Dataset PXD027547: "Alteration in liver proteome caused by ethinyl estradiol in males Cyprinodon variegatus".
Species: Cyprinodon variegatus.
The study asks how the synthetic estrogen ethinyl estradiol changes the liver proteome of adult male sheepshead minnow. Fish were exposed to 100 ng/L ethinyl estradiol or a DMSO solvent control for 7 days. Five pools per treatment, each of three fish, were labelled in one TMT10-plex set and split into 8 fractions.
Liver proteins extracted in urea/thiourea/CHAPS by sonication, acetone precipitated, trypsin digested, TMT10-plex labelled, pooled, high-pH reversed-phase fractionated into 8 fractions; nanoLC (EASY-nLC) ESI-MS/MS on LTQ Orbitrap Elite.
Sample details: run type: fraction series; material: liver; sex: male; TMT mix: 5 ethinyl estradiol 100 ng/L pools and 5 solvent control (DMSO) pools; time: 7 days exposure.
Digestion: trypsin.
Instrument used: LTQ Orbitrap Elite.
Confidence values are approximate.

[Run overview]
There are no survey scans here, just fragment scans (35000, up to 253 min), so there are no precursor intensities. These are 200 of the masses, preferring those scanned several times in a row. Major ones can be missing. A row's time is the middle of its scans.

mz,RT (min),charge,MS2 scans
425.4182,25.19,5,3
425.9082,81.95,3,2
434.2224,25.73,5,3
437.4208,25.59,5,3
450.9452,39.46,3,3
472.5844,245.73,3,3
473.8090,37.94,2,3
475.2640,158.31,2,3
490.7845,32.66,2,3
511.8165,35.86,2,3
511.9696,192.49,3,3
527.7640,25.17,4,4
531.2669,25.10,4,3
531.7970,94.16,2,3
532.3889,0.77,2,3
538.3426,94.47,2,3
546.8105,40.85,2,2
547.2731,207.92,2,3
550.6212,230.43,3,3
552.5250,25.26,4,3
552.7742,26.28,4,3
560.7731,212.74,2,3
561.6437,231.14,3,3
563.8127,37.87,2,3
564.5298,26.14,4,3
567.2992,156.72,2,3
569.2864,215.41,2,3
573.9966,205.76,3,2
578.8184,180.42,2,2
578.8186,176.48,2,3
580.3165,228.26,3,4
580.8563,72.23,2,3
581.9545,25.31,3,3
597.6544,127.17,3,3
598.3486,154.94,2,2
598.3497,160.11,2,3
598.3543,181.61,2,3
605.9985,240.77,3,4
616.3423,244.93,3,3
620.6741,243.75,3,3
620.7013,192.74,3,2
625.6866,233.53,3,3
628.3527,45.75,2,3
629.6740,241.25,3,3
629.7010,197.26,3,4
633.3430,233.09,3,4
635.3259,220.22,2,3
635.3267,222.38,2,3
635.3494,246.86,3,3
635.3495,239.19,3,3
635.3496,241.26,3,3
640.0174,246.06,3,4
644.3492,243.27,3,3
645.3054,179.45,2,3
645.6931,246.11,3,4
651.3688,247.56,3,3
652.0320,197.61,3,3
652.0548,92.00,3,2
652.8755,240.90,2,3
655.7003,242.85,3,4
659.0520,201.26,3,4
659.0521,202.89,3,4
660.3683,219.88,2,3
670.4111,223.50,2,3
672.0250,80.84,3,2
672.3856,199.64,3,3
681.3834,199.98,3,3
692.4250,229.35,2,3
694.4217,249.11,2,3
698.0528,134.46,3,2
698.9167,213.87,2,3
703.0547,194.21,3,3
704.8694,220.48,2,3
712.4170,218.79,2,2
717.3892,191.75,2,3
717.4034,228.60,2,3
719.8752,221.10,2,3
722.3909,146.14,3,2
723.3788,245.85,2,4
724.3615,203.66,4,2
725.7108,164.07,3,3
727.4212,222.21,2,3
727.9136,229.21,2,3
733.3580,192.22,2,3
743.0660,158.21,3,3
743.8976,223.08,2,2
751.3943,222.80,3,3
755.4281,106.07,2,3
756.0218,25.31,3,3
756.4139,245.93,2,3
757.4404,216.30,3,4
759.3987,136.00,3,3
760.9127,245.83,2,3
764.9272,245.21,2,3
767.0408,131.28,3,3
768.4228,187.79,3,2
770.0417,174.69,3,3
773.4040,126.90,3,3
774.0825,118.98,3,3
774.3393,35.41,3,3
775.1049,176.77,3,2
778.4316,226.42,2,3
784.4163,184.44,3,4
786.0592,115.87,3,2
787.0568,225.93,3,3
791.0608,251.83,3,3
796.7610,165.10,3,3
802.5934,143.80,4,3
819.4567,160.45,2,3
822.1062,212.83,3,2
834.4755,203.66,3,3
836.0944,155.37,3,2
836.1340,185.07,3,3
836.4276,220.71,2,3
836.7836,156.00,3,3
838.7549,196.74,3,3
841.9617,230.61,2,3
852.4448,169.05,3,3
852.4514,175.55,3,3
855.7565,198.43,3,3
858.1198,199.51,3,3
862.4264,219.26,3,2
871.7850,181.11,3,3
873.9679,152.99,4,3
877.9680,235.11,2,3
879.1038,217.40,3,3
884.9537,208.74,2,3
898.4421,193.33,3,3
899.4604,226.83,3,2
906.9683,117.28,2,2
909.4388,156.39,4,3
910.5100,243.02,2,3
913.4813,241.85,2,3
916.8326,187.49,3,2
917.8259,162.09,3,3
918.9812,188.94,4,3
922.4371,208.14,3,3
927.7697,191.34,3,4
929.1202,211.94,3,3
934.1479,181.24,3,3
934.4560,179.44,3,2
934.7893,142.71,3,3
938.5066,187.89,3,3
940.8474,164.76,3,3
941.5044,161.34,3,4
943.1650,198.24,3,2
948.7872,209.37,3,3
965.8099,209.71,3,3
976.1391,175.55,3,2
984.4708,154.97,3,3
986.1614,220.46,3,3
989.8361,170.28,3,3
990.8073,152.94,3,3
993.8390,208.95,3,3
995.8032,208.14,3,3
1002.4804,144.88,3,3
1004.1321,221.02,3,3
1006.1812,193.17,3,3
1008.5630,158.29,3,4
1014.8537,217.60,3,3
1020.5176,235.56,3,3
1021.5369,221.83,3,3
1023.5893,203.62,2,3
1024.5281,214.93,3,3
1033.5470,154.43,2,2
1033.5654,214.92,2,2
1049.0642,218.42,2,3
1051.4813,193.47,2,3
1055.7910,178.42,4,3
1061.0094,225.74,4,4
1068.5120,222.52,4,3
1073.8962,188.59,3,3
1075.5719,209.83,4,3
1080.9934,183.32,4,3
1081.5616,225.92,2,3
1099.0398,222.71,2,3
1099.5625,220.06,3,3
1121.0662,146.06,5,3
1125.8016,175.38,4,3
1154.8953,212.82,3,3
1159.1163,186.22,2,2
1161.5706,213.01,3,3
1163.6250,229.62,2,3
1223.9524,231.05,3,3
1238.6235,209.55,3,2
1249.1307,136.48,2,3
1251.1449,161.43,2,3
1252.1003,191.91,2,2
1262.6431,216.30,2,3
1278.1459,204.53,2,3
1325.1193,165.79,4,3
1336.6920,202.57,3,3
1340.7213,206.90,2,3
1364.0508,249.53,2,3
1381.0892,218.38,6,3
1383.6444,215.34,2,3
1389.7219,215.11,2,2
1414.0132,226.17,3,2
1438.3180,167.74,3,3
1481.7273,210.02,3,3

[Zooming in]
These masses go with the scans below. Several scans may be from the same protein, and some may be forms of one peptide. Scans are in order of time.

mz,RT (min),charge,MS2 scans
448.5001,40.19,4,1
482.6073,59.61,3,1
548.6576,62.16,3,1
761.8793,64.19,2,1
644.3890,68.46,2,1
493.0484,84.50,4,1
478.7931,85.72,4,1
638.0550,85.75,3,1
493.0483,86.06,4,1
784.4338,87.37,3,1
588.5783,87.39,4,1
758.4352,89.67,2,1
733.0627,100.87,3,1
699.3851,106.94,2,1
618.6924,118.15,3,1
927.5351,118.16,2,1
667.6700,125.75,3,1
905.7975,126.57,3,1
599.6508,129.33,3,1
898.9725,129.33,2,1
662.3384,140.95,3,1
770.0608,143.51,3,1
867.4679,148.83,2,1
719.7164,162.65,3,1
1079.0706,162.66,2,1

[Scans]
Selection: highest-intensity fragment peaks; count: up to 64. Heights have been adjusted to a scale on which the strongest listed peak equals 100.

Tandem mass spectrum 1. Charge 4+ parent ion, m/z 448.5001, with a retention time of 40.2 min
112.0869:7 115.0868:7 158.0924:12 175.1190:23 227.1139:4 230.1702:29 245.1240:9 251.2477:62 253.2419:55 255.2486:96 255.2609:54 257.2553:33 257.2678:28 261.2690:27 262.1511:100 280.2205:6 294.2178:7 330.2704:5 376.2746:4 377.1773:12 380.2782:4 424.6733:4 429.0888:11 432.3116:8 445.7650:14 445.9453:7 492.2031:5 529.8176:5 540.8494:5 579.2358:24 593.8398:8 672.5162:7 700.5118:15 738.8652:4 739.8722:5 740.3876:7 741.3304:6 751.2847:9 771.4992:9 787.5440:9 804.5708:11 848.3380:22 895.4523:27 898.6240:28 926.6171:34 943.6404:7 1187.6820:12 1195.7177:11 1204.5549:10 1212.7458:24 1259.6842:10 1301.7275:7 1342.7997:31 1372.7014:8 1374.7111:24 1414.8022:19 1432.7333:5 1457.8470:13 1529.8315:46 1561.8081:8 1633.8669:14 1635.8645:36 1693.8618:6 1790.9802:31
Peptide call: [TMT6plex]-K[TMT6plex]ISRPGDSDDSR
Probability: 0.99
Protein: Heterogeneous nuclear ribonucleoprotein L2 (A0A3Q2EFL3)
Fragment ions: 112.09 [imm. R-NH3], 158.09 [y1-NH3], 175.12 [y1], 230.17 [whole tag], 245.12 [y2-NH3], 262.15 [y2], 294.22 [b1++], 377.18 [y3], 424.67 [y8++], 492.20 [y4], 540.85 [b6-NH3++], 579.24 [y5], 672.52 [a2], 700.51 [b2], 751.28 [y7], 787.54 [b3], 848.34 [y8], 926.62 [b4-NH3], 943.64 [b4], 1195.72 [b7-NH3], 1204.55 [y11], 1212.75 [b7], 1414.80 [b9], 1529.83 [b10], 1790.98 [p]

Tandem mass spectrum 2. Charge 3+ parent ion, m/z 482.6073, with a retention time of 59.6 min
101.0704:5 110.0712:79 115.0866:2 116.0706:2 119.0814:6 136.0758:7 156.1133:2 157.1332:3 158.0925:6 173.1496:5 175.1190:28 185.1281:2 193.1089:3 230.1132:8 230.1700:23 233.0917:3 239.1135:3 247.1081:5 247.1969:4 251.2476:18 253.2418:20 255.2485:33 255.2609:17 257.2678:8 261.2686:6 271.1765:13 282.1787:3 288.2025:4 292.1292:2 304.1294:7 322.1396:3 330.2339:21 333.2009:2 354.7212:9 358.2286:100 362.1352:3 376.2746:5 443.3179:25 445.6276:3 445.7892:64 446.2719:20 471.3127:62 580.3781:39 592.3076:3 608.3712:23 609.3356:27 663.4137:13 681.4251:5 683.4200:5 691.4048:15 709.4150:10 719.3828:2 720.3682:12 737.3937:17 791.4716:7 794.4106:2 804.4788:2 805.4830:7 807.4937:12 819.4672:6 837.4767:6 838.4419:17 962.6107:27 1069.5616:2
Peptide call: [TMT6plex]-QIHTQYSALR
Probability: 0.99
Protein: 4-hydroxyphenylpyruvate dioxygenase (A0A3Q2E635)
Fragment ions: 101.07 [imm. Q], 110.07 [imm. H], 136.08 [imm. Y], 157.13 [AL-CO internal], 158.09 [y1-NH3], 175.12 [y1], 185.13 [AL internal], 230.11 [TQ internal], 230.17 [whole tag], 239.11 [HT internal], 271.18 [y2-NH3], 288.20 [y2], 292.13 [QY internal], 304.13 [YSA-H2O internal], 322.14 [YSA internal], 330.23 [a1], 358.23 [b1], 443.32 [a2], 446.27 [y4], 471.31 [b2], 580.38 [a3], 592.31 [y5-NH3], 608.37 [b3], 609.34 [y5], 681.43 [a4], 691.40 [b4-H2O], 709.42 [b4], 719.38 [y6-H2O], 720.37 [y6-NH3], 737.39 [y6], 819.47 [b5-H2O], 837.48 [b5], 838.44 [y7], 1069.56 [b7-H2O]

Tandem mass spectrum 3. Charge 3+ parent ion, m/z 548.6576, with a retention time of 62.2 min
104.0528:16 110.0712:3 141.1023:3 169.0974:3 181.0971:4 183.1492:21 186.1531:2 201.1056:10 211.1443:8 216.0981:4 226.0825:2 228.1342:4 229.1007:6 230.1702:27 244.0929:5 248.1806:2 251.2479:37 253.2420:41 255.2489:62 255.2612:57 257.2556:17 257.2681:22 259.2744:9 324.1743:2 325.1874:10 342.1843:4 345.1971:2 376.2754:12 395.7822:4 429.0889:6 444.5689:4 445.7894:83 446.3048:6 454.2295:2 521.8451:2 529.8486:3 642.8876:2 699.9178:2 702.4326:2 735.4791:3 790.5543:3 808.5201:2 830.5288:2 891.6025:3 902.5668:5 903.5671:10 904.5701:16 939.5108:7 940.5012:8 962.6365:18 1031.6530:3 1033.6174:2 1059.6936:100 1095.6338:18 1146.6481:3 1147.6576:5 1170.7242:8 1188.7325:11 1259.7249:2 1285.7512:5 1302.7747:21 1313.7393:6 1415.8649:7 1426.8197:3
Peptide call: MPINEPATGK[TMT6plex]K[TMT6plex]
Probability: 0.99
Protein: 4-hydroxyphenylpyruvate dioxygenase (A0A3Q2E635)
Fragment ions: 104.05 [imm. M], 201.11 [a2], 229.10 [b2], 230.17 [whole tag], 324.17 [b3-H2O], 325.19 [PIN internal], 342.18 [b3], 376.28 [y1], 395.78 [y3++], 446.30 [y4++], 454.23 [PINE internal], 642.89 [y8-H2O++], 699.92 [y9-NH3++], 790.55 [y3], 891.60 [y4], 962.64 [y5], 1059.69 [y6], 1170.72 [y7-H2O], 1188.73 [y7], 1285.75 [y8-NH3], 1302.77 [y8], 1415.86 [y9]

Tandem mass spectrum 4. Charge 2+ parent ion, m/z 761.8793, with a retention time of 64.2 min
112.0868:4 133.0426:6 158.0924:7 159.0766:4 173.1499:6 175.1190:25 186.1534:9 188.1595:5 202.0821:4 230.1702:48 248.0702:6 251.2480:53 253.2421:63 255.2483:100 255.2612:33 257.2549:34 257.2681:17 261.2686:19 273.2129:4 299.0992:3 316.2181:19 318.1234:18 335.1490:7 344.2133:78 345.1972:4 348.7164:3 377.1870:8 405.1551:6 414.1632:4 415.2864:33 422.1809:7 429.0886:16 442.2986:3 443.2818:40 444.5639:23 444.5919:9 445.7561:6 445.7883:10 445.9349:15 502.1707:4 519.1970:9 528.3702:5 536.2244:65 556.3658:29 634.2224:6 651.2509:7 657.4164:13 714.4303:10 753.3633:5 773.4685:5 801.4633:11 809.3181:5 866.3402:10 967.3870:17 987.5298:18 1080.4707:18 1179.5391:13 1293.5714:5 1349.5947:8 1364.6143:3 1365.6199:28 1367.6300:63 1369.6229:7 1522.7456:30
Peptide call: [TMT6plex]-NVLTGSADNSC[Carbamidomethyl]R
Probability: 0.99
Protein: Eukaryotic translation initiation factor 3 subunit I (EIF3I, A0A3Q2D960)
Fragment ions: 112.09 [imm. R-NH3], 133.04 [imm. C(cam)], 158.09 [y1-NH3], 159.08 [TG internal], 175.12 [y1], 202.08 [NS internal], 230.17 [whole tag], 248.07 [SC[Carbamidomethyl] internal], 316.22 [a1], 318.12 [y2-NH3], 335.15 [y2], 344.21 [b1], 405.16 [y3-NH3], 415.29 [a2], 422.18 [y3], 443.28 [b2], 519.20 [y4-NH3], 528.37 [a3], 536.22 [y4], 556.37 [b3], 634.22 [y5-NH3], 651.25 [y5], 657.42 [b4], 714.43 [b5], 753.36 [p-NH3++], 773.47 [a6], 801.46 [b6], 809.32 [y7], 866.34 [y8], 967.39 [y9], 987.53 [b8], 1080.47 [y10], 1179.54 [y11], 1522.75 [p]

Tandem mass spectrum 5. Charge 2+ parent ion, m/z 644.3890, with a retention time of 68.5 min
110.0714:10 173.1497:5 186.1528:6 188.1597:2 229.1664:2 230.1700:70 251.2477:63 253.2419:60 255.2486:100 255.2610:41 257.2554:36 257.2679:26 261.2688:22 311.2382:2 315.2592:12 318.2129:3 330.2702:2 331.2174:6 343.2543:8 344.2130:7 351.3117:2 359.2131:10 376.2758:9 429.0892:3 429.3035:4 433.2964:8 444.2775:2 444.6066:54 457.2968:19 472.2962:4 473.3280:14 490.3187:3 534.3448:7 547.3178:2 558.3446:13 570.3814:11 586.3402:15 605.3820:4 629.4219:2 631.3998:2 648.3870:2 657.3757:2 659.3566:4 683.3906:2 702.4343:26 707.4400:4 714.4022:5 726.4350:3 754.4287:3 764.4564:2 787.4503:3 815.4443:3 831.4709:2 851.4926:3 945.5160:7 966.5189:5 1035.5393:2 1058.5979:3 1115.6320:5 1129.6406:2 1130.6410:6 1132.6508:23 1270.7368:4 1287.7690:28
Peptide call: [TMT6plex]-INEPATGK[TMT6plex]
Probability: 0.99
Protein: 4-hydroxyphenylpyruvate dioxygenase (A0A3Q2E635)
Fragment ions: 230.17 [whole tag], 315.26 [a1], 343.25 [b1], 376.28 [y1], 429.30 [a2], 433.30 [y2], 457.30 [b2], 534.34 [y3], 558.34 [a3], 586.34 [b3], 605.38 [y4], 683.39 [b4], 702.43 [y5], 726.44 [a5], 754.43 [b5], 831.47 [y6], 945.52 [y7], 1287.77 [p]

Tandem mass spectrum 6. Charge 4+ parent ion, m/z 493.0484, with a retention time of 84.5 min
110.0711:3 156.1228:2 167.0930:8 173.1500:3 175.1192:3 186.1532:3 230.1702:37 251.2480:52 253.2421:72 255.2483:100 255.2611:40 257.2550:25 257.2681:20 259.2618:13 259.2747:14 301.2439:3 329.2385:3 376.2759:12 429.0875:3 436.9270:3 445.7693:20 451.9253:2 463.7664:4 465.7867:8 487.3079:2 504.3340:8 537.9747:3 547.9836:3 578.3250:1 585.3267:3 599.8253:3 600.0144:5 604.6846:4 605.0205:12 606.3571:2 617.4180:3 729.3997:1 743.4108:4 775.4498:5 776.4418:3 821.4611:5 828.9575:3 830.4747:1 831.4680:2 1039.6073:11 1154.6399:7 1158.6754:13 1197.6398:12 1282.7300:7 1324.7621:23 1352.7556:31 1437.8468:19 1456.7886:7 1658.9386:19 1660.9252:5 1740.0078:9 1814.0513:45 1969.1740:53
Peptide call: [TMT6plex]-VK[TMT6plex]EDLDH[Carbamidomethyl]LQK[TMT6plex]
Probability: 0.40
Competing matches: other (0.60)
Protein: 4-hydroxyphenylpyruvate dioxygenase (A0A3Q2E635), if the peptide is right
Fragment ions: 110.07 [imm. H], 230.17 [whole tag], 301.24 [a1], 329.24 [b1], 376.28 [y1], 463.77 [y5++], 465.79 [b4++], 487.31 [y2-NH3], 504.33 [y2], 617.42 [y3], 1039.61 [y6], 1154.64 [y7], 1158.68 [b6], 1324.76 [a7], 1352.76 [b7], 1969.17 [p]

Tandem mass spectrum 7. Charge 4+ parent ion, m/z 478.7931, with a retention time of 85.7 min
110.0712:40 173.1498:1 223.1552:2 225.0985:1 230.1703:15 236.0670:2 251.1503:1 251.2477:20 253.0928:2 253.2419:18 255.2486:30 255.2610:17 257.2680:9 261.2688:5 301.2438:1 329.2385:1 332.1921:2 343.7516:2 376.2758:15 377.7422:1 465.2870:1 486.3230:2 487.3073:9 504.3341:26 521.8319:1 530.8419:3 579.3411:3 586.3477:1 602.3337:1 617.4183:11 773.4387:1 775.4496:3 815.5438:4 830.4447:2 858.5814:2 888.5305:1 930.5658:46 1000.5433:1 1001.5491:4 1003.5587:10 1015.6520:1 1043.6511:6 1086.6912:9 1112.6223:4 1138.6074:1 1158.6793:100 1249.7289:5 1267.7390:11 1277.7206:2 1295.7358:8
Peptide call: [TMT6plex]-VK[TMT6plex]EDLDHLQK[TMT6plex]
Probability: 0.99
Protein: 4-hydroxyphenylpyruvate dioxygenase (A0A3Q2E635)
Fragment ions: 110.07 [imm. H], 223.16 [HL-CO internal], 225.10 [DH-CO internal], 230.17 [whole tag], 251.15 [HL internal], 253.09 [DH internal], 301.24 [a1], 329.24 [b1], 343.75 [b2++], 376.28 [y1], 377.74 [y4++], 486.32 [y2-H2O], 487.31 [y2-NH3], 504.33 [y2], 602.33 [K[TMT6plex]ED internal], 617.42 [y3], 815.54 [b3], 930.57 [b4], 1015.65 [a5], 1043.65 [b5], 1158.68 [b6], 1267.74 [a7], 1277.72 [b7-H2O], 1295.74 [b7]

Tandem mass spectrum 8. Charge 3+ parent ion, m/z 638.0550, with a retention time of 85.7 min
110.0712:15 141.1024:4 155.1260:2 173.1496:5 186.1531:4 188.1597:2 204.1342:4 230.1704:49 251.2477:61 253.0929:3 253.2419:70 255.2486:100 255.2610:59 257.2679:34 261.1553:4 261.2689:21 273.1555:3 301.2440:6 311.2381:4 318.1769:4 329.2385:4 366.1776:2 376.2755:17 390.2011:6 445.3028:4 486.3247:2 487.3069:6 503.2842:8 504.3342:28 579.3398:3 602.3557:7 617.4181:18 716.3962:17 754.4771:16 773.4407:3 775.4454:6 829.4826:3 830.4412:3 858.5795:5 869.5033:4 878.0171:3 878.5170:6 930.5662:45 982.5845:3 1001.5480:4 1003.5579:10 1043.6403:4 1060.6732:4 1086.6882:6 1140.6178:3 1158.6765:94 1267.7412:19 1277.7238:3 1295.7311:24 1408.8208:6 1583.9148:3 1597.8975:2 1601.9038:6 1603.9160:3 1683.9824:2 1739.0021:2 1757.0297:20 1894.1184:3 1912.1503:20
The same neutral mass as scan 7, at another charge and at about the same time. Recurring here: scan 7's b1, b4, b5, b6, b7, y1, y2 and y3.
Peptide call: [TMT6plex]-VK[TMT6plex]EDLDHLQK[TMT6plex]
Probability: 0.99
Protein: 4-hydroxyphenylpyruvate dioxygenase (A0A3Q2E635)
Fragment ions: 110.07 [imm. H], 230.17 [whole tag], 301.24 [a1], 329.24 [b1], 366.18 [LDH internal], 376.28 [y1], 486.32 [y2-H2O], 487.31 [y2-NH3], 504.33 [y2], 617.42 [y3], 754.48 [y4], 869.50 [y5], 930.57 [b4], 982.58 [y6], 1043.64 [b5], 1158.68 [b6], 1267.74 [a7], 1277.72 [b7-H2O], 1295.73 [b7], 1408.82 [b8], 1583.91 [y9], 1912.15 [p]

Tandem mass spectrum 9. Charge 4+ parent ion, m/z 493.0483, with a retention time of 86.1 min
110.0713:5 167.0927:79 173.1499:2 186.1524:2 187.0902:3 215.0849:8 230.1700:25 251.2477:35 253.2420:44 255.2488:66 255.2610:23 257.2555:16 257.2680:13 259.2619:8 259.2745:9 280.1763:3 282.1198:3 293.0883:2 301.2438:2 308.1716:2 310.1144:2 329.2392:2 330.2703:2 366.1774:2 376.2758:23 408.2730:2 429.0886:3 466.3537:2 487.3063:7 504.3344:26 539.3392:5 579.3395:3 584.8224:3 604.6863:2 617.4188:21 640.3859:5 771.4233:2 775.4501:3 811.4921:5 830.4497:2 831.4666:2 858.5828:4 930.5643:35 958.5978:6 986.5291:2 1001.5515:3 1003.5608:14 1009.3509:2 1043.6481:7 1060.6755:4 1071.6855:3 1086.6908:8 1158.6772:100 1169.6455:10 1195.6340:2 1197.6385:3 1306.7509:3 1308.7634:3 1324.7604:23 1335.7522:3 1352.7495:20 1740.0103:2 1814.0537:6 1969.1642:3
Relative to scan 7, the neutral mass is about 57.02 Da heavier. Recurring here: that scan's b1, b4, b5, b6, y1, y2 and y3. Shifted by that mass: scan 7's b7 to 1352.75.
Peptide call: [TMT6plex]-VK[TMT6plex]EDLDH[Carbamidomethyl]LQK[TMT6plex]
Probability: 0.90
Protein: 4-hydroxyphenylpyruvate dioxygenase (A0A3Q2E635)
Fragment ions: 110.07 [imm. H], 230.17 [whole tag], 301.24 [a1], 329.24 [b1], 376.28 [y1], 408.27 [b3++], 487.31 [y2-NH3], 504.33 [y2], 617.42 [y3], 811.49 [y4], 930.56 [b4], 1043.65 [b5], 1158.68 [b6], 1324.76 [a7], 1352.75 [b7], 1969.16 [p]

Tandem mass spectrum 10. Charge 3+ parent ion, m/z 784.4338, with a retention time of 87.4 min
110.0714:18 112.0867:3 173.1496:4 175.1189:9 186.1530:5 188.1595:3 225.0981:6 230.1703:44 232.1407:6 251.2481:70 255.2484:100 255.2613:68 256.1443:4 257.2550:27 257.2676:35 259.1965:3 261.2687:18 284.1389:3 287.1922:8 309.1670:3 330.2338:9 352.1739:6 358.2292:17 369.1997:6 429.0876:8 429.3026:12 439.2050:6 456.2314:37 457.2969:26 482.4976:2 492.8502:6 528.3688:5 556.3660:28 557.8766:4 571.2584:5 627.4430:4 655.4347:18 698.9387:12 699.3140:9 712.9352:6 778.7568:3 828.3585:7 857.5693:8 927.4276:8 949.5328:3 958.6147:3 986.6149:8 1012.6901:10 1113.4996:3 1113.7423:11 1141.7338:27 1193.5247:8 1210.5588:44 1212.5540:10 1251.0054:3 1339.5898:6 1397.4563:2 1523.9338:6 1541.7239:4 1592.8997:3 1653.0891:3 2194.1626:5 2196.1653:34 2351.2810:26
Peptide call: [TMT6plex]-GAVVVK[TMT6plex]EPWVEQDSHGR
Probability: 0.99
Protein: 4-hydroxyphenylpyruvate dioxygenase (A0A3Q2E635)
Fragment ions: 110.07 [imm. H], 112.09 [imm. R-NH3], 175.12 [y1], 230.17 [whole tag], 232.14 [y2], 259.20 [a1], 287.19 [b1], 330.23 [a2], 352.17 [y3-NH3], 358.23 [b2], 369.20 [y3], 429.30 [a3], 439.21 [y4-NH3], 456.23 [y4], 457.30 [b3], 528.37 [a4], 556.37 [b4], 571.26 [y5], 627.44 [a5], 655.43 [b5], 699.31 [y6], 712.94 [b9++], 778.76 [p-NH3+++], 828.36 [y7], 927.43 [y8], 1012.69 [b6], 1113.50 [y9], 1113.74 [a7], 1141.73 [b7], 1193.52 [y10-NH3], 1210.56 [y10], 1339.59 [y11], 1523.93 [b10], 2351.28 [p]

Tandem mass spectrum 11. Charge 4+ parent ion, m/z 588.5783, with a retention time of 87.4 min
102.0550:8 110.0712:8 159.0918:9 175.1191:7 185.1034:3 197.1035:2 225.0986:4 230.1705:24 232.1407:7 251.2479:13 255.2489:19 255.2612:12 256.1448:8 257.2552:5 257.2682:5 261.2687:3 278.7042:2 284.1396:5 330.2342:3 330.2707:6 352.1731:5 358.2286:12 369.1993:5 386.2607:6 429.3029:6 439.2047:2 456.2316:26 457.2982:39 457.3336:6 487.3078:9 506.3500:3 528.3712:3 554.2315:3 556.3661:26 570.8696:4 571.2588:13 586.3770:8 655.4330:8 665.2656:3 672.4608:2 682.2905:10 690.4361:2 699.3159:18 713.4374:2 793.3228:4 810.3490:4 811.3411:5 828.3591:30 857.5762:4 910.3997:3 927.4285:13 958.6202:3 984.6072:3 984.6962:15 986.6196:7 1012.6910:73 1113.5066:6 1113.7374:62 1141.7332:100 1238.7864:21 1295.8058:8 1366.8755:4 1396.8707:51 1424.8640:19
Same neutral mass as scan 10, in a different charge state and at about the same time. The peaks in common include scan 10's y2, y3, y4, y5, y6, y7, y8 and y9.
Peptide call: [TMT6plex]-GAVVVK[TMT6plex]EPWVEQDSHGR
Probability: 0.99
Protein: 4-hydroxyphenylpyruvate dioxygenase (A0A3Q2E635)
Fragment ions: 102.06 [imm. E], 110.07 [imm. H], 159.09 [imm. W], 175.12 [y1], 185.10 [y3++], 197.10 [SH-CO internal], 225.10 [SH internal], 230.17 [whole tag], 232.14 [y2], 256.14 [PW-CO internal], 284.14 [PW internal], 330.23 [a2], 352.17 [y3-NH3], 358.23 [b2], 369.20 [y3], 429.30 [a3], 439.20 [y4-NH3], 456.23 [y4], 457.30 [b3], 457.33 [VK[TMT6plex] internal], 487.31 [K[TMT6plex]E internal], 528.37 [a4], 554.23 [y5-NH3], 556.37 [b4], 571.26 [y5], 586.38 [VK[TMT6plex]E internal], 655.43 [b5], 682.29 [y6-NH3], 699.32 [y6], 810.35 [y7-H2O], 828.36 [y7], 910.40 [y8-NH3], 927.43 [y8], 984.70 [a6], 1012.69 [b6], 1113.51 [y9], 1113.74 [a7], 1141.73 [b7], 1238.79 [b8], 1396.87 [a9], 1424.86 [b9]

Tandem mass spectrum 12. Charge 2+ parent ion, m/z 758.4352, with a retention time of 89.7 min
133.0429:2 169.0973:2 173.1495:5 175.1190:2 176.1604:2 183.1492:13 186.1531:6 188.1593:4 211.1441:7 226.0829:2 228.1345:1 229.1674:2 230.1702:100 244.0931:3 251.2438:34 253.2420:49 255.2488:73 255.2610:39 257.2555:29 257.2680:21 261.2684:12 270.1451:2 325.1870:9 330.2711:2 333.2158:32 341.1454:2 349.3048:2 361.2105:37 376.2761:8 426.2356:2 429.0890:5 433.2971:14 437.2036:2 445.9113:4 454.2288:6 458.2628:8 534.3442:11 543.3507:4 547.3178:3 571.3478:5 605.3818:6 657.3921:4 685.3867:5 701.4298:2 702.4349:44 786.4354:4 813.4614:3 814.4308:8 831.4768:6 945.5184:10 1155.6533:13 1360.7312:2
Compared with scan 5, the neutral mass is about 228.09 Da heavier. The peaks in common include that scan's y1, y2, y3, y4, y5, y6 and y7. Moved by the same mass: that scan's b1 to 571.35 (b3 here), b2 to 685.39 (b4 here), b3 to 814.43 (b5 here).
Peptide call: [TMT6plex]-MPINEPATGK[TMT6plex]
Probability: 0.99
Protein: 4-hydroxyphenylpyruvate dioxygenase (A0A3Q2E635)
Fragment ions: 230.17 [whole tag], 270.15 [PAT internal], 325.19 [PIN internal], 333.22 [a1], 341.15 [NEP internal], 361.21 [b1], 376.28 [y1], 433.30 [y2], 454.23 [PINE internal], 458.26 [b2], 534.34 [y3], 543.35 [a3], 571.35 [b3], 605.38 [y4], 657.39 [a4], 685.39 [b4], 702.43 [y5], 786.44 [a5], 813.46 [y6-H2O], 814.43 [b5], 831.48 [y6], 945.52 [y7], 1155.65 [y9]

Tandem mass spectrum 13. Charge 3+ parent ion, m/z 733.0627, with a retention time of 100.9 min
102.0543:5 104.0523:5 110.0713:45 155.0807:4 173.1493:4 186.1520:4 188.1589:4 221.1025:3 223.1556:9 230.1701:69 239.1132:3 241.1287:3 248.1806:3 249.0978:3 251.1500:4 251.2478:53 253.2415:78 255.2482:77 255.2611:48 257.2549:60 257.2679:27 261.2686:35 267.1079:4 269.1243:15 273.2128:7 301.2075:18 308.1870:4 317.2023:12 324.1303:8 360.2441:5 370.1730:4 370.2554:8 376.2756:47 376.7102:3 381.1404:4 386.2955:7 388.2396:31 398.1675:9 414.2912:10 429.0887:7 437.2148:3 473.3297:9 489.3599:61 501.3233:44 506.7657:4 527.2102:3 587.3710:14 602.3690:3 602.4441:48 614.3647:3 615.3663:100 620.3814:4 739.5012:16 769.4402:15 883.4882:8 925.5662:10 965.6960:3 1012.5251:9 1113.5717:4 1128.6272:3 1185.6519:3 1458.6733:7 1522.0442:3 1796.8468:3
Peptide call: [TMT6plex]-SALNPGNEEMGEHLIK[TMT6plex]
Probability: 0.99
Protein: 4-hydroxyphenylpyruvate dioxygenase (A0A3Q2E635)
Fragment ions: 102.05 [imm. E], 104.05 [imm. M], 110.07 [imm. H], 155.08 [PG internal], 223.16 [HL-CO internal], 230.17 [whole tag], 239.11 [EH-CO internal], 249.10 [EH-H2O internal], 251.15 [HL internal], 267.11 [EH internal], 269.12 [NPG internal], 317.20 [b1], 324.13 [GEH internal], 360.24 [a2], 370.26 [y4++], 376.28 [y1], 388.24 [b2], 398.17 [PGNE internal], 437.21 [GEHL internal], 473.33 [a3], 489.36 [y2], 501.32 [b3], 527.21 [PGNEE internal], 587.37 [a4], 602.44 [y3], 615.37 [b4], 739.50 [y4], 769.44 [b6], 883.49 [b7], 925.57 [y6], 1012.53 [b8], 1185.65 [y8], 1458.67 [b12]

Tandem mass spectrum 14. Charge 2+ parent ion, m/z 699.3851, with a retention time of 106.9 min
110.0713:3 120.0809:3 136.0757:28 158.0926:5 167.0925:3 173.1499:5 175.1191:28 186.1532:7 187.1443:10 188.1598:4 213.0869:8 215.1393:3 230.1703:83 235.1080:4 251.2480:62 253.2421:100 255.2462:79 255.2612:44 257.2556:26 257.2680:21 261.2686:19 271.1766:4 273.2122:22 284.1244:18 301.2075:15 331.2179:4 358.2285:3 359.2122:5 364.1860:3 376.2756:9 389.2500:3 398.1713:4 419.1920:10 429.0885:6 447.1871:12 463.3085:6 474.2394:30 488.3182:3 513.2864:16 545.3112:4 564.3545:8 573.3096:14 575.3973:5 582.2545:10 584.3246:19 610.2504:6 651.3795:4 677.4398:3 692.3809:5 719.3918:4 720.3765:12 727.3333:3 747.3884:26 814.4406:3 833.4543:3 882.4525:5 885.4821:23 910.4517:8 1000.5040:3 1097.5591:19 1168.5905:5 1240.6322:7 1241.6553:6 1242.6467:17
Peptide call: [TMT6plex]-APDAYYVTLR
Probability: 0.99
Protein: 4-hydroxyphenylpyruvate dioxygenase (A0A3Q2E635)
Fragment ions: 136.08 [imm. Y], 158.09 [y1-NH3], 175.12 [y1], 230.17 [whole tag], 271.18 [y2-NH3], 273.21 [a1], 284.12 [PDA internal], 301.21 [b1], 364.19 [YVT internal], 389.25 [y3], 398.17 [AYY internal], 447.19 [PDAY internal], 488.32 [y4], 513.29 [b3], 584.32 [b4], 610.25 [PDAYY internal], 651.38 [y5], 719.39 [a5], 747.39 [b5], 814.44 [y6], 882.45 [a6], 885.48 [y7], 910.45 [b6], 1000.50 [y8], 1097.56 [y9]

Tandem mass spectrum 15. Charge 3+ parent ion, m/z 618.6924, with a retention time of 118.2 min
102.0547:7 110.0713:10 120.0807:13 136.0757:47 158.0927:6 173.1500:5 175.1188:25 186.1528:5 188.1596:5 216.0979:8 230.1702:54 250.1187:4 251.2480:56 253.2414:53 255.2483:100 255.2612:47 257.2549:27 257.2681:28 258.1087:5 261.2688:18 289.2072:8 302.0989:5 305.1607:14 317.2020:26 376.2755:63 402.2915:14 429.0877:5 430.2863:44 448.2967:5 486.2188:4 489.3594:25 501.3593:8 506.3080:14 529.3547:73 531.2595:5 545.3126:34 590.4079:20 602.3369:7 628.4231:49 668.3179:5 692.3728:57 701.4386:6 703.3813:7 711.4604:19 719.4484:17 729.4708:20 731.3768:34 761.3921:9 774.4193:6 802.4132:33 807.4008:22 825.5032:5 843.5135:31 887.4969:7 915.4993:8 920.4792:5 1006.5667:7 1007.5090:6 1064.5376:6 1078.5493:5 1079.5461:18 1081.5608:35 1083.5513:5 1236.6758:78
Peptide call: [TMT6plex]-SIVVTNYEETIK[TMT6plex]
Probability: 0.99
Protein: 4-hydroxyphenylpyruvate dioxygenase (A0A3Q2E635)
Fragment ions: 102.05 [imm. E], 136.08 [imm. Y], 230.17 [whole tag], 289.21 [a1], 317.20 [b1], 376.28 [y1], 402.29 [a2], 430.29 [b2], 489.36 [y2], 501.36 [a3], 529.35 [b3], 590.41 [y3], 628.42 [b4], 701.44 [y4-H2O], 711.46 [b5-H2O], 719.45 [y4], 729.47 [b5], 825.50 [b6-H2O], 843.51 [b6]

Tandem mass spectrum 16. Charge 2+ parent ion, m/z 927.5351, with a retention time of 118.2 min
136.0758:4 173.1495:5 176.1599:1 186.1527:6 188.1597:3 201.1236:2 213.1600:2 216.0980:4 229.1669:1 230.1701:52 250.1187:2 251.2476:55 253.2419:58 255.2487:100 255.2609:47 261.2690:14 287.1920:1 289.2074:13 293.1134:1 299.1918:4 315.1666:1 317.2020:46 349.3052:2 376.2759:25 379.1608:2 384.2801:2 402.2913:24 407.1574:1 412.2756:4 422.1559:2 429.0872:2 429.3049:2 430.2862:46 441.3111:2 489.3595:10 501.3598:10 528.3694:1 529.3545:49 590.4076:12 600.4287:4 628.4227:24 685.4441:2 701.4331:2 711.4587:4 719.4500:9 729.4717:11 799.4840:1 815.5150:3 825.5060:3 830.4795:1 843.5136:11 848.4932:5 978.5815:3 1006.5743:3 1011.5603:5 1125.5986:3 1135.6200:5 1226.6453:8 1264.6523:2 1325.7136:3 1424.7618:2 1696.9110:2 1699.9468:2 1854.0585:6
Same neutral mass as scan 15, in a different charge state and at about the same time. Recurring here: that scan's b3, b4, b5, b6, y1, y2, y3 and y4.
Peptide call: [TMT6plex]-SIVVTNYEETIK[TMT6plex]
Probability: 0.99
Protein: 4-hydroxyphenylpyruvate dioxygenase (A0A3Q2E635)
Fragment ions: 136.08 [imm. Y], 201.12 [VT internal], 213.16 [IV internal], 216.10 [TN internal], 230.17 [whole tag], 289.21 [a1], 293.11 [YE internal], 315.17 [VTN internal], 317.20 [b1], 376.28 [y1], 379.16 [TNY internal], 402.29 [a2], 407.16 [NYE internal], 412.28 [b2-H2O], 422.16 [YEE internal], 430.29 [b2], 489.36 [y2], 501.36 [a3], 529.35 [b3], 590.41 [y3], 600.43 [a4], 628.42 [b4], 701.43 [y4-H2O], 711.46 [b5-H2O], 719.45 [y4], 729.47 [b5], 815.52 [a6], 825.51 [b6-H2O], 830.48 [y5-H2O], 843.51 [b6], 848.49 [y5], 978.58 [a7], 1006.57 [b7], 1011.56 [y6], 1125.60 [y7], 1135.62 [b8], 1226.65 [y8], 1264.65 [b9], 1325.71 [y9], 1854.06 [p]

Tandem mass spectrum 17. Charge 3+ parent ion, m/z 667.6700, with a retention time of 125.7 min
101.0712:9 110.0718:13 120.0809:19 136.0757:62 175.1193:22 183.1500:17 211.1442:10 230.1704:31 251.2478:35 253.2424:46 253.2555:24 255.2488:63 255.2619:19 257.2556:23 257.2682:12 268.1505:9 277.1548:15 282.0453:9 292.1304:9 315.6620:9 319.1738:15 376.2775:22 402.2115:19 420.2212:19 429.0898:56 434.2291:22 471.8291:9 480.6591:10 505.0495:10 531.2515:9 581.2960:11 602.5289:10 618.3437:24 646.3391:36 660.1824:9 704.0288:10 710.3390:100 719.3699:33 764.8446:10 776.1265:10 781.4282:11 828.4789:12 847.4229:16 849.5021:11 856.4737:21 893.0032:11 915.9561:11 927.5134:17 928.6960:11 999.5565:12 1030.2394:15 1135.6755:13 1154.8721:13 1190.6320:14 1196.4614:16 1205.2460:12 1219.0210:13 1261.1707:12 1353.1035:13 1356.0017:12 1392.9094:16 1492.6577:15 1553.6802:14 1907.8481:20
Peptide call: [TMT6plex]-M[Oxidation]GFEPLAYQGLETGSR
Probability: 0.99
Protein: 4-hydroxyphenylpyruvate dioxygenase (A0A3Q2E635)
Fragment ions: 101.07 [imm. Q], 120.08 [imm. F], 136.08 [imm. Y], 175.12 [y1], 230.17 [whole tag], 319.17 [y3], 402.21 [y4-H2O], 420.22 [y4], 434.23 [b2], 531.25 [y5-H2O], 581.30 [b3], 646.34 [y12++], 710.34 [b4], 719.37 [y7], 847.42 [y8], 856.47 [b6-CH4SO], 927.51 [b7-CH4SO]

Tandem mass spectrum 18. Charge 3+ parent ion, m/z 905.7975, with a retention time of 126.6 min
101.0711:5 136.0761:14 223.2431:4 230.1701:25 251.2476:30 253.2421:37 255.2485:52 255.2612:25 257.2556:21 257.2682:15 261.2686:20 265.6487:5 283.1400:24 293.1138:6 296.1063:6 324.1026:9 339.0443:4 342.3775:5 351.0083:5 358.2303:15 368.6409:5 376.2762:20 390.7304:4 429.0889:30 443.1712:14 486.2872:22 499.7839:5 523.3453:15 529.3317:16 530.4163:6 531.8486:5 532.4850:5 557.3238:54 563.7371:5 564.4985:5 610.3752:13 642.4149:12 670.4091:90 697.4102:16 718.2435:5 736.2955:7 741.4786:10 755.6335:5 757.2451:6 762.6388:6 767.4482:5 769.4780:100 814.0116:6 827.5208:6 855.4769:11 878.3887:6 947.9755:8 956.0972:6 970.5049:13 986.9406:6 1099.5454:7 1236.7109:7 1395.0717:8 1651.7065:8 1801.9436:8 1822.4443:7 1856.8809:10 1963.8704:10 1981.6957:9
Peptide call: [TMT6plex]-QQAIVPGQC[Carbamidomethyl]YELEDGTSSFK[TMT6plex]
Probability: 0.99
Protein: Heterogeneous nuclear ribonucleoprotein L2 (A0A3Q2EFL3)
Fragment ions: 101.07 [imm. Q], 136.08 [imm. Y], 230.17 [whole tag], 283.14 [PGQ internal], 293.11 [YE internal], 296.11 [C[Carbamidomethyl]Y-CO internal], 324.10 [C[Carbamidomethyl]Y internal], 358.23 [b1], 376.28 [y1], 390.73 [y5-H2O++], 443.17 [PGQC[Carbamidomethyl] internal], 486.29 [b2], 523.35 [y2], 529.33 [a3], 557.32 [b3], 610.38 [y3], 642.41 [a4], 670.41 [b4], 697.41 [y4], 741.48 [a5], 769.48 [b5], 855.48 [y6], 970.50 [y7], 1099.55 [y8]

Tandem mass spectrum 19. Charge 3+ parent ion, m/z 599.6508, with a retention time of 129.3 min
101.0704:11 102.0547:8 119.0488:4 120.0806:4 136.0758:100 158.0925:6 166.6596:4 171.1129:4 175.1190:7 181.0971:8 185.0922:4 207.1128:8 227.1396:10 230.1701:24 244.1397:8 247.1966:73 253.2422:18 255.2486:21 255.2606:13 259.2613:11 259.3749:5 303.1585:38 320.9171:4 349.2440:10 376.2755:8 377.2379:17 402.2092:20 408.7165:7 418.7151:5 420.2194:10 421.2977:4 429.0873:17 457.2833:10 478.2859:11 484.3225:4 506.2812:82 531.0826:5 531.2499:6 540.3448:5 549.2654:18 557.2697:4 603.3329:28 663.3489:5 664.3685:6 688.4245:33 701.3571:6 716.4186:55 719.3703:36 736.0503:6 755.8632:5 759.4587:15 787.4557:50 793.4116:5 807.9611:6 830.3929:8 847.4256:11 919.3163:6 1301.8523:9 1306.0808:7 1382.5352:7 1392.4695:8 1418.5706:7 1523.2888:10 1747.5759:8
Against scan 17, the neutral mass is about 204.06 Da lighter. The peaks in common include that scan's y1, y4, y7 and y8. Moved by the same mass: that scan's b3 to 377.24 (b1 here), b4 to 506.28 (b2 here).
Peptide call: [TMT6plex]-FEPLAYQGLETGSR
Probability: 0.99
Protein: 4-hydroxyphenylpyruvate dioxygenase (A0A3Q2E635)
Fragment ions: 101.07 [imm. Q], 102.05 [imm. E], 120.08 [imm. F], 136.08 [imm. Y], 158.09 [y1-NH3], 171.11 [GL internal], 175.12 [y1], 230.17 [whole tag], 244.14 [y2-H2O], 349.24 [a1], 377.24 [b1], 402.21 [y4-H2O], 420.22 [y4], 478.29 [a2], 506.28 [b2], 531.25 [y5-H2O], 549.27 [y5], 603.33 [b3], 688.42 [a4], 701.36 [y7-H2O], 716.42 [b4], 719.37 [y7], 759.46 [a5], 787.46 [b5], 830.39 [y8-NH3], 847.43 [y8]

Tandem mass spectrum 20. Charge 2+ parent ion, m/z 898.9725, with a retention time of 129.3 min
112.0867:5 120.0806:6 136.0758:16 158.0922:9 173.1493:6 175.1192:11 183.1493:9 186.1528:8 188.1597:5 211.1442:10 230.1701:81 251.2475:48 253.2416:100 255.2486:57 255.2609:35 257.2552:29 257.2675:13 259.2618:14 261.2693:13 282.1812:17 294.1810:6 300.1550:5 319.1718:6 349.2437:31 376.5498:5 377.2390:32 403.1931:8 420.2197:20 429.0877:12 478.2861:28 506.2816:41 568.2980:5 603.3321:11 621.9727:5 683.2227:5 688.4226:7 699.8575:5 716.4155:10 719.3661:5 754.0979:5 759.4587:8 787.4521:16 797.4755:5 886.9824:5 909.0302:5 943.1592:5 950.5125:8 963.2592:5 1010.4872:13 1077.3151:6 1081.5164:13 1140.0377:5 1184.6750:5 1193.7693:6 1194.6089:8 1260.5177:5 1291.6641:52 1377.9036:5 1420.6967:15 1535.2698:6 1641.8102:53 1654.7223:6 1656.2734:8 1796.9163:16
The same neutral mass as scan 19, at another charge and at about the same time. Recurring here: that scan's b1, b2, b3, b4, b5, y1, y4 and y7.
Peptide call: [TMT6plex]-FEPLAYQGLETGSR
Probability: 0.99
Protein: 4-hydroxyphenylpyruvate dioxygenase (A0A3Q2E635)
Fragment ions: 112.09 [imm. R-NH3], 120.08 [imm. F], 136.08 [imm. Y], 158.09 [y1-NH3], 175.12 [y1], 230.17 [whole tag], 282.18 [PLA internal], 300.16 [GLE internal], 319.17 [y3], 349.24 [a1], 377.24 [b1], 403.19 [y4-NH3], 420.22 [y4], 478.29 [a2], 506.28 [b2], 603.33 [b3], 688.42 [a4], 716.42 [b4], 719.37 [y7], 759.46 [a5], 787.45 [b5], 950.51 [b6], 1010.49 [y9], 1081.52 [y10], 1194.61 [y11], 1291.66 [y12], 1420.70 [y13]

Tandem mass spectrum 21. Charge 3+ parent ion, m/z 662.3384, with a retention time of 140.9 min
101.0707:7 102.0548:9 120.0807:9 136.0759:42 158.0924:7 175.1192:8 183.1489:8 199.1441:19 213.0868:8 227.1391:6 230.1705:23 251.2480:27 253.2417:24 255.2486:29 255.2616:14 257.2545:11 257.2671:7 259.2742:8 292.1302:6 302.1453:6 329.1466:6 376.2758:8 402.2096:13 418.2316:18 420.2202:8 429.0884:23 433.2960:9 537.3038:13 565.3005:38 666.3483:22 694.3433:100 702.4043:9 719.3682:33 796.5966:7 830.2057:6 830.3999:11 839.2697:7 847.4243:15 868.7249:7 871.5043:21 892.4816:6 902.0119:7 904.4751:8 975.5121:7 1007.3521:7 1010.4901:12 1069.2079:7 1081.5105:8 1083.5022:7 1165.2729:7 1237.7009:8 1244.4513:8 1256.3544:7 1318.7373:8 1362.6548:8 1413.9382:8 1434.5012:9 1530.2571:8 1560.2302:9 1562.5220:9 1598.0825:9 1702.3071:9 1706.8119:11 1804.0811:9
Relative to scan 17, this peptide measures about 15.99 Da lighter. Shared peaks include that scan's y1, y4, y7 and y8. Moved by the same mass: scan 17's b2 to 418.23, b3 to 565.30, b4 to 694.34.
Peptide call: [TMT6plex]-MGFEPLAYQGLETGSR
Probability: 0.99
Protein: 4-hydroxyphenylpyruvate dioxygenase (A0A3Q2E635)
Fragment ions: 101.07 [imm. Q], 102.05 [imm. E], 120.08 [imm. F], 136.08 [imm. Y], 158.09 [y1-NH3], 175.12 [y1], 230.17 [whole tag], 292.13 [YQ internal], 302.15 [y3-NH3], 402.21 [y4-H2O], 418.23 [b2], 420.22 [y4], 537.30 [a3], 565.30 [b3], 666.35 [a4], 694.34 [b4], 719.37 [y7], 830.40 [y8-NH3], 847.42 [y8], 904.48 [b6], 975.51 [b7], 1010.49 [y9]

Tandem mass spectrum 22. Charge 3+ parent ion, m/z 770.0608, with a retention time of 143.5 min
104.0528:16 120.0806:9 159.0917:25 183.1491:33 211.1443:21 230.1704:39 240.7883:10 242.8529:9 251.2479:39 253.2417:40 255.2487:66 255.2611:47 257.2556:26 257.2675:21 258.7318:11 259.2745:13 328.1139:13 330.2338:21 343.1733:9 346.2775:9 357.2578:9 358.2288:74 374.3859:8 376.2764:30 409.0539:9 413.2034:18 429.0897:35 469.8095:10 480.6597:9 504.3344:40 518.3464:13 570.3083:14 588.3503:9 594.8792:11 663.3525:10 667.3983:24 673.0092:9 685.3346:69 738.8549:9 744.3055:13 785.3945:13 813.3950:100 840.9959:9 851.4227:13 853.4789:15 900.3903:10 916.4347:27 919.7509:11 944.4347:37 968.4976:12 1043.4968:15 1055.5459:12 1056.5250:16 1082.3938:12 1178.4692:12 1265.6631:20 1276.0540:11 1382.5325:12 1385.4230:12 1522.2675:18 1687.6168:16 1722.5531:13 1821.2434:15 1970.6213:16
Peptide call: [TMT6plex]-QPDDQMVPISDWYQK[TMT6plex]
Probability: 0.99
Protein: 4-hydroxyphenylpyruvate dioxygenase (A0A3Q2E635)
Fragment ions: 104.05 [imm. M], 159.09 [imm. W], 230.17 [whole tag], 328.11 [PDD internal], 330.23 [a1], 358.23 [b1], 376.28 [y1], 413.20 [PISD internal], 504.33 [y2], 570.31 [b3], 667.40 [y3], 685.33 [b4], 785.39 [a5], 813.40 [b5], 853.48 [y4], 916.43 [a6], 944.43 [b6], 968.50 [y5], 1043.50 [b7], 1055.55 [y6], 1265.66 [y8]

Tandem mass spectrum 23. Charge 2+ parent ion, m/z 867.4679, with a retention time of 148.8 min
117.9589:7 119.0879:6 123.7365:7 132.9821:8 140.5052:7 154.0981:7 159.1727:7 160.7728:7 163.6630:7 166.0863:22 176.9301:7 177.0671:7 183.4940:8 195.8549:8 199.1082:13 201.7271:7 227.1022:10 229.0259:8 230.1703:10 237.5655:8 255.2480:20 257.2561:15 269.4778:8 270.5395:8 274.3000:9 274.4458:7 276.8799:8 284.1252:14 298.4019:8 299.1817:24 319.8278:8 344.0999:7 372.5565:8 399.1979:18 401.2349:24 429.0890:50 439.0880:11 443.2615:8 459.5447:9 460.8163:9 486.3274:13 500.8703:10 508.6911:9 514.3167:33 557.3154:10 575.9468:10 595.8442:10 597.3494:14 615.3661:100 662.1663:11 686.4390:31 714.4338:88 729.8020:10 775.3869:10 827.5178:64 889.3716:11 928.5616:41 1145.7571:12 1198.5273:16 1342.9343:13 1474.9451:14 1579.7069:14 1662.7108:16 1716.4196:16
Peptide call: [TMT6plex]-GNLTVITPEGSAQAF
Probability: 0.99
Protein: 4-hydroxyphenylpyruvate dioxygenase (A0A3Q2E635)
Fragment ions: 166.09 [y1], 230.17 [whole tag], 284.13 [PEG internal], 401.23 [b2], 486.33 [a3], 514.32 [b3], 597.35 [b4-H2O], 615.37 [b4], 686.44 [a5], 714.43 [b5], 827.52 [b6], 928.56 [b7]

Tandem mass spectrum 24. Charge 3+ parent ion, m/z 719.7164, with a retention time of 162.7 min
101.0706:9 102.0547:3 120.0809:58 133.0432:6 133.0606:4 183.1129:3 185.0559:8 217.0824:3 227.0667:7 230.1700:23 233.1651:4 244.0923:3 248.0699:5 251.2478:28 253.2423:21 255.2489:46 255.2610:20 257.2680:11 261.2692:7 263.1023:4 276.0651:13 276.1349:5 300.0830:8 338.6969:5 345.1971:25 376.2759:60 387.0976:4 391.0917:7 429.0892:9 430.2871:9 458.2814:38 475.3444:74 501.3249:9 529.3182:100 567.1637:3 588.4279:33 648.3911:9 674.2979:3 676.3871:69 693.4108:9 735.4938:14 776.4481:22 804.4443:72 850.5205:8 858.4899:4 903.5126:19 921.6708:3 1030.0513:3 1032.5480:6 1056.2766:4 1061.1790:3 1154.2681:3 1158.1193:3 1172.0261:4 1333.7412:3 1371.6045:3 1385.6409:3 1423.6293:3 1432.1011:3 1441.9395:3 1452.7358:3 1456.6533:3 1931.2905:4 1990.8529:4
Peptide call: [TMT6plex]-DIAFQVEDC[Carbamidomethyl]DFLVK[TMT6plex]
Probability: 0.99
Protein: 4-hydroxyphenylpyruvate dioxygenase (A0A3Q2E635)
Fragment ions: 101.07 [imm. Q], 102.05 [imm. E], 120.08 [imm. F], 133.04 [imm. C(cam)], 230.17 [whole tag], 248.07 [DC[Carbamidomethyl]-CO internal], 263.10 [DF internal], 276.07 [DC[Carbamidomethyl] internal], 276.13 [FQ internal], 345.20 [b1], 376.28 [y1], 391.09 [DC[Carbamidomethyl]D internal], 430.29 [a2], 458.28 [b2], 475.34 [y2], 501.32 [a3], 529.32 [b3], 588.43 [y3], 648.39 [a4], 676.39 [b4], 735.49 [y4], 776.45 [a5], 804.44 [b5], 850.52 [y5], 903.51 [b6], 1032.55 [b7]

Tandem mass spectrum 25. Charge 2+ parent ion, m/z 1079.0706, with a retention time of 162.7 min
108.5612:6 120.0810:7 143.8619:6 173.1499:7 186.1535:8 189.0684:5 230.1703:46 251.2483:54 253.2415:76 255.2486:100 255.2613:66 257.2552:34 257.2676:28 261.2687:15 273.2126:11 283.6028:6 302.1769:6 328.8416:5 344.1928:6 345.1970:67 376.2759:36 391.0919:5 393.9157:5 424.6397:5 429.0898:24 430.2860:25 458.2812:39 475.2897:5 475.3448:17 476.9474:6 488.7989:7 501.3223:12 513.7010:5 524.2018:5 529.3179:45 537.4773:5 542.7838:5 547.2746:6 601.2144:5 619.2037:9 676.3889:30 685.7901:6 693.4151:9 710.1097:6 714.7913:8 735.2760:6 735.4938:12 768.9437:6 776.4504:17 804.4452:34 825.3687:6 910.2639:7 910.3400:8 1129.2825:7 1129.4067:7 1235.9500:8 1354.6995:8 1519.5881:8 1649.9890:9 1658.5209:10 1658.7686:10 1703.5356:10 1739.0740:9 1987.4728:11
Same neutral mass as scan 24, at another charge and at about the same time. Recurring here: scan 24's b1, b2, b3, b4, b5, y1, y2 and y4.
Peptide call: [TMT6plex]-DIAFQVEDC[Carbamidomethyl]DFLVK[TMT6plex]
Probability: 0.99
Protein: 4-hydroxyphenylpyruvate dioxygenase (A0A3Q2E635)
Fragment ions: 120.08 [imm. F], 230.17 [whole tag], 345.20 [b1], 376.28 [y1], 391.09 [DC[Carbamidomethyl]D internal], 430.29 [a2], 458.28 [b2], 475.34 [y2], 501.32 [a3], 529.32 [b3], 676.39 [b4], 735.49 [y4], 776.45 [a5], 804.45 [b5]

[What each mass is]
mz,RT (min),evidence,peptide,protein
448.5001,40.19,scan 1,[TMT6plex]-K[TMT6plex]ISRPGDSDDSR,Heterogeneous nuclear ribonucleoprotein L2 (A0A3Q2EFL3)
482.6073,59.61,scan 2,[TMT6plex]-QIHTQYSALR,4-hydroxyphenylpyruvate dioxygenase (A0A3Q2E635)
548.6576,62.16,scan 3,MPINEPATGK[TMT6plex]K[TMT6plex],4-hydroxyphenylpyruvate dioxygenase (A0A3Q2E635)
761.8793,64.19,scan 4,[TMT6plex]-NVLTGSADNSC[Carbamidomethyl]R,EIF3I
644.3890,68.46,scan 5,[TMT6plex]-INEPATGK[TMT6plex],4-hydroxyphenylpyruvate dioxygenase (A0A3Q2E635)
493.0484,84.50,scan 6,[TMT6plex]-VK[TMT6plex]EDLDH[Carbamidomethyl]LQK[TMT6plex] (only a guess),"4-hydroxyphenylpyruvate dioxygenase (A0A3Q2E635), if the peptide is right"
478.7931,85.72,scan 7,[TMT6plex]-VK[TMT6plex]EDLDHLQK[TMT6plex],4-hydroxyphenylpyruvate dioxygenase (A0A3Q2E635)
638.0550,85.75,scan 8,[TMT6plex]-VK[TMT6plex]EDLDHLQK[TMT6plex],4-hydroxyphenylpyruvate dioxygenase (A0A3Q2E635)
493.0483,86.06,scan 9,[TMT6plex]-VK[TMT6plex]EDLDH[Carbamidomethyl]LQK[TMT6plex],4-hydroxyphenylpyruvate dioxygenase (A0A3Q2E635)
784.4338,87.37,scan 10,[TMT6plex]-GAVVVK[TMT6plex]EPWVEQDSHGR,4-hydroxyphenylpyruvate dioxygenase (A0A3Q2E635)
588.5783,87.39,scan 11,[TMT6plex]-GAVVVK[TMT6plex]EPWVEQDSHGR,4-hydroxyphenylpyruvate dioxygenase (A0A3Q2E635)
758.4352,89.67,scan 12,[TMT6plex]-MPINEPATGK[TMT6plex],4-hydroxyphenylpyruvate dioxygenase (A0A3Q2E635)
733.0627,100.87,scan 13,[TMT6plex]-SALNPGNEEMGEHLIK[TMT6plex],4-hydroxyphenylpyruvate dioxygenase (A0A3Q2E635)
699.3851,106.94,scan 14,[TMT6plex]-APDAYYVTLR,4-hydroxyphenylpyruvate dioxygenase (A0A3Q2E635)
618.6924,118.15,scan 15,[TMT6plex]-SIVVTNYEETIK[TMT6plex],4-hydroxyphenylpyruvate dioxygenase (A0A3Q2E635)
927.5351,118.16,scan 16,[TMT6plex]-SIVVTNYEETIK[TMT6plex],4-hydroxyphenylpyruvate dioxygenase (A0A3Q2E635)
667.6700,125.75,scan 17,[TMT6plex]-M[Oxidation]GFEPLAYQGLETGSR,4-hydroxyphenylpyruvate dioxygenase (A0A3Q2E635)
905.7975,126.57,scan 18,[TMT6plex]-QQAIVPGQC[Carbamidomethyl]YELEDGTSSFK[TMT6plex],Heterogeneous nuclear ribonucleoprotein L2 (A0A3Q2EFL3)
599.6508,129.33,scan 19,[TMT6plex]-FEPLAYQGLETGSR,4-hydroxyphenylpyruvate dioxygenase (A0A3Q2E635)
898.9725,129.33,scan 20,[TMT6plex]-FEPLAYQGLETGSR,4-hydroxyphenylpyruvate dioxygenase (A0A3Q2E635)
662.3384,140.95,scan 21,[TMT6plex]-MGFEPLAYQGLETGSR,4-hydroxyphenylpyruvate dioxygenase (A0A3Q2E635)
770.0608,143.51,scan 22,[TMT6plex]-QPDDQMVPISDWYQK[TMT6plex],4-hydroxyphenylpyruvate dioxygenase (A0A3Q2E635)
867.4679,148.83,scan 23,[TMT6plex]-GNLTVITPEGSAQAF,4-hydroxyphenylpyruvate dioxygenase (A0A3Q2E635)
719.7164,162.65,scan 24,[TMT6plex]-DIAFQVEDC[Carbamidomethyl]DFLVK[TMT6plex],4-hydroxyphenylpyruvate dioxygenase (A0A3Q2E635)
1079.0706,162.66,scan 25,[TMT6plex]-DIAFQVEDC[Carbamidomethyl]DFLVK[TMT6plex],4-hydroxyphenylpyruvate dioxygenase (A0A3Q2E635)

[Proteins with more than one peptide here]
- Scans 1 and 18: 2 peptides of Heterogeneous nuclear ribonucleoprotein L2 (A0A3Q2EFL3). These scans cover residues 113-124 and 391-410 of its 541 residues.
- Scans 2, 3, 5, 7, 8, 9, 10, 11, 12, 13, 14, 15, 16, 17, 19, 20, 21, 22, 23, 24 and 25: 14 peptides of 4-hydroxyphenylpyruvate dioxygenase (A0A3Q2E635). These scans cover residues 40-55, 73-88, 95-108, 114-130, 189-203, 217-249, 292-301, 311-320 and 380-394 of its 395 residues. Scan 6 may belong here too.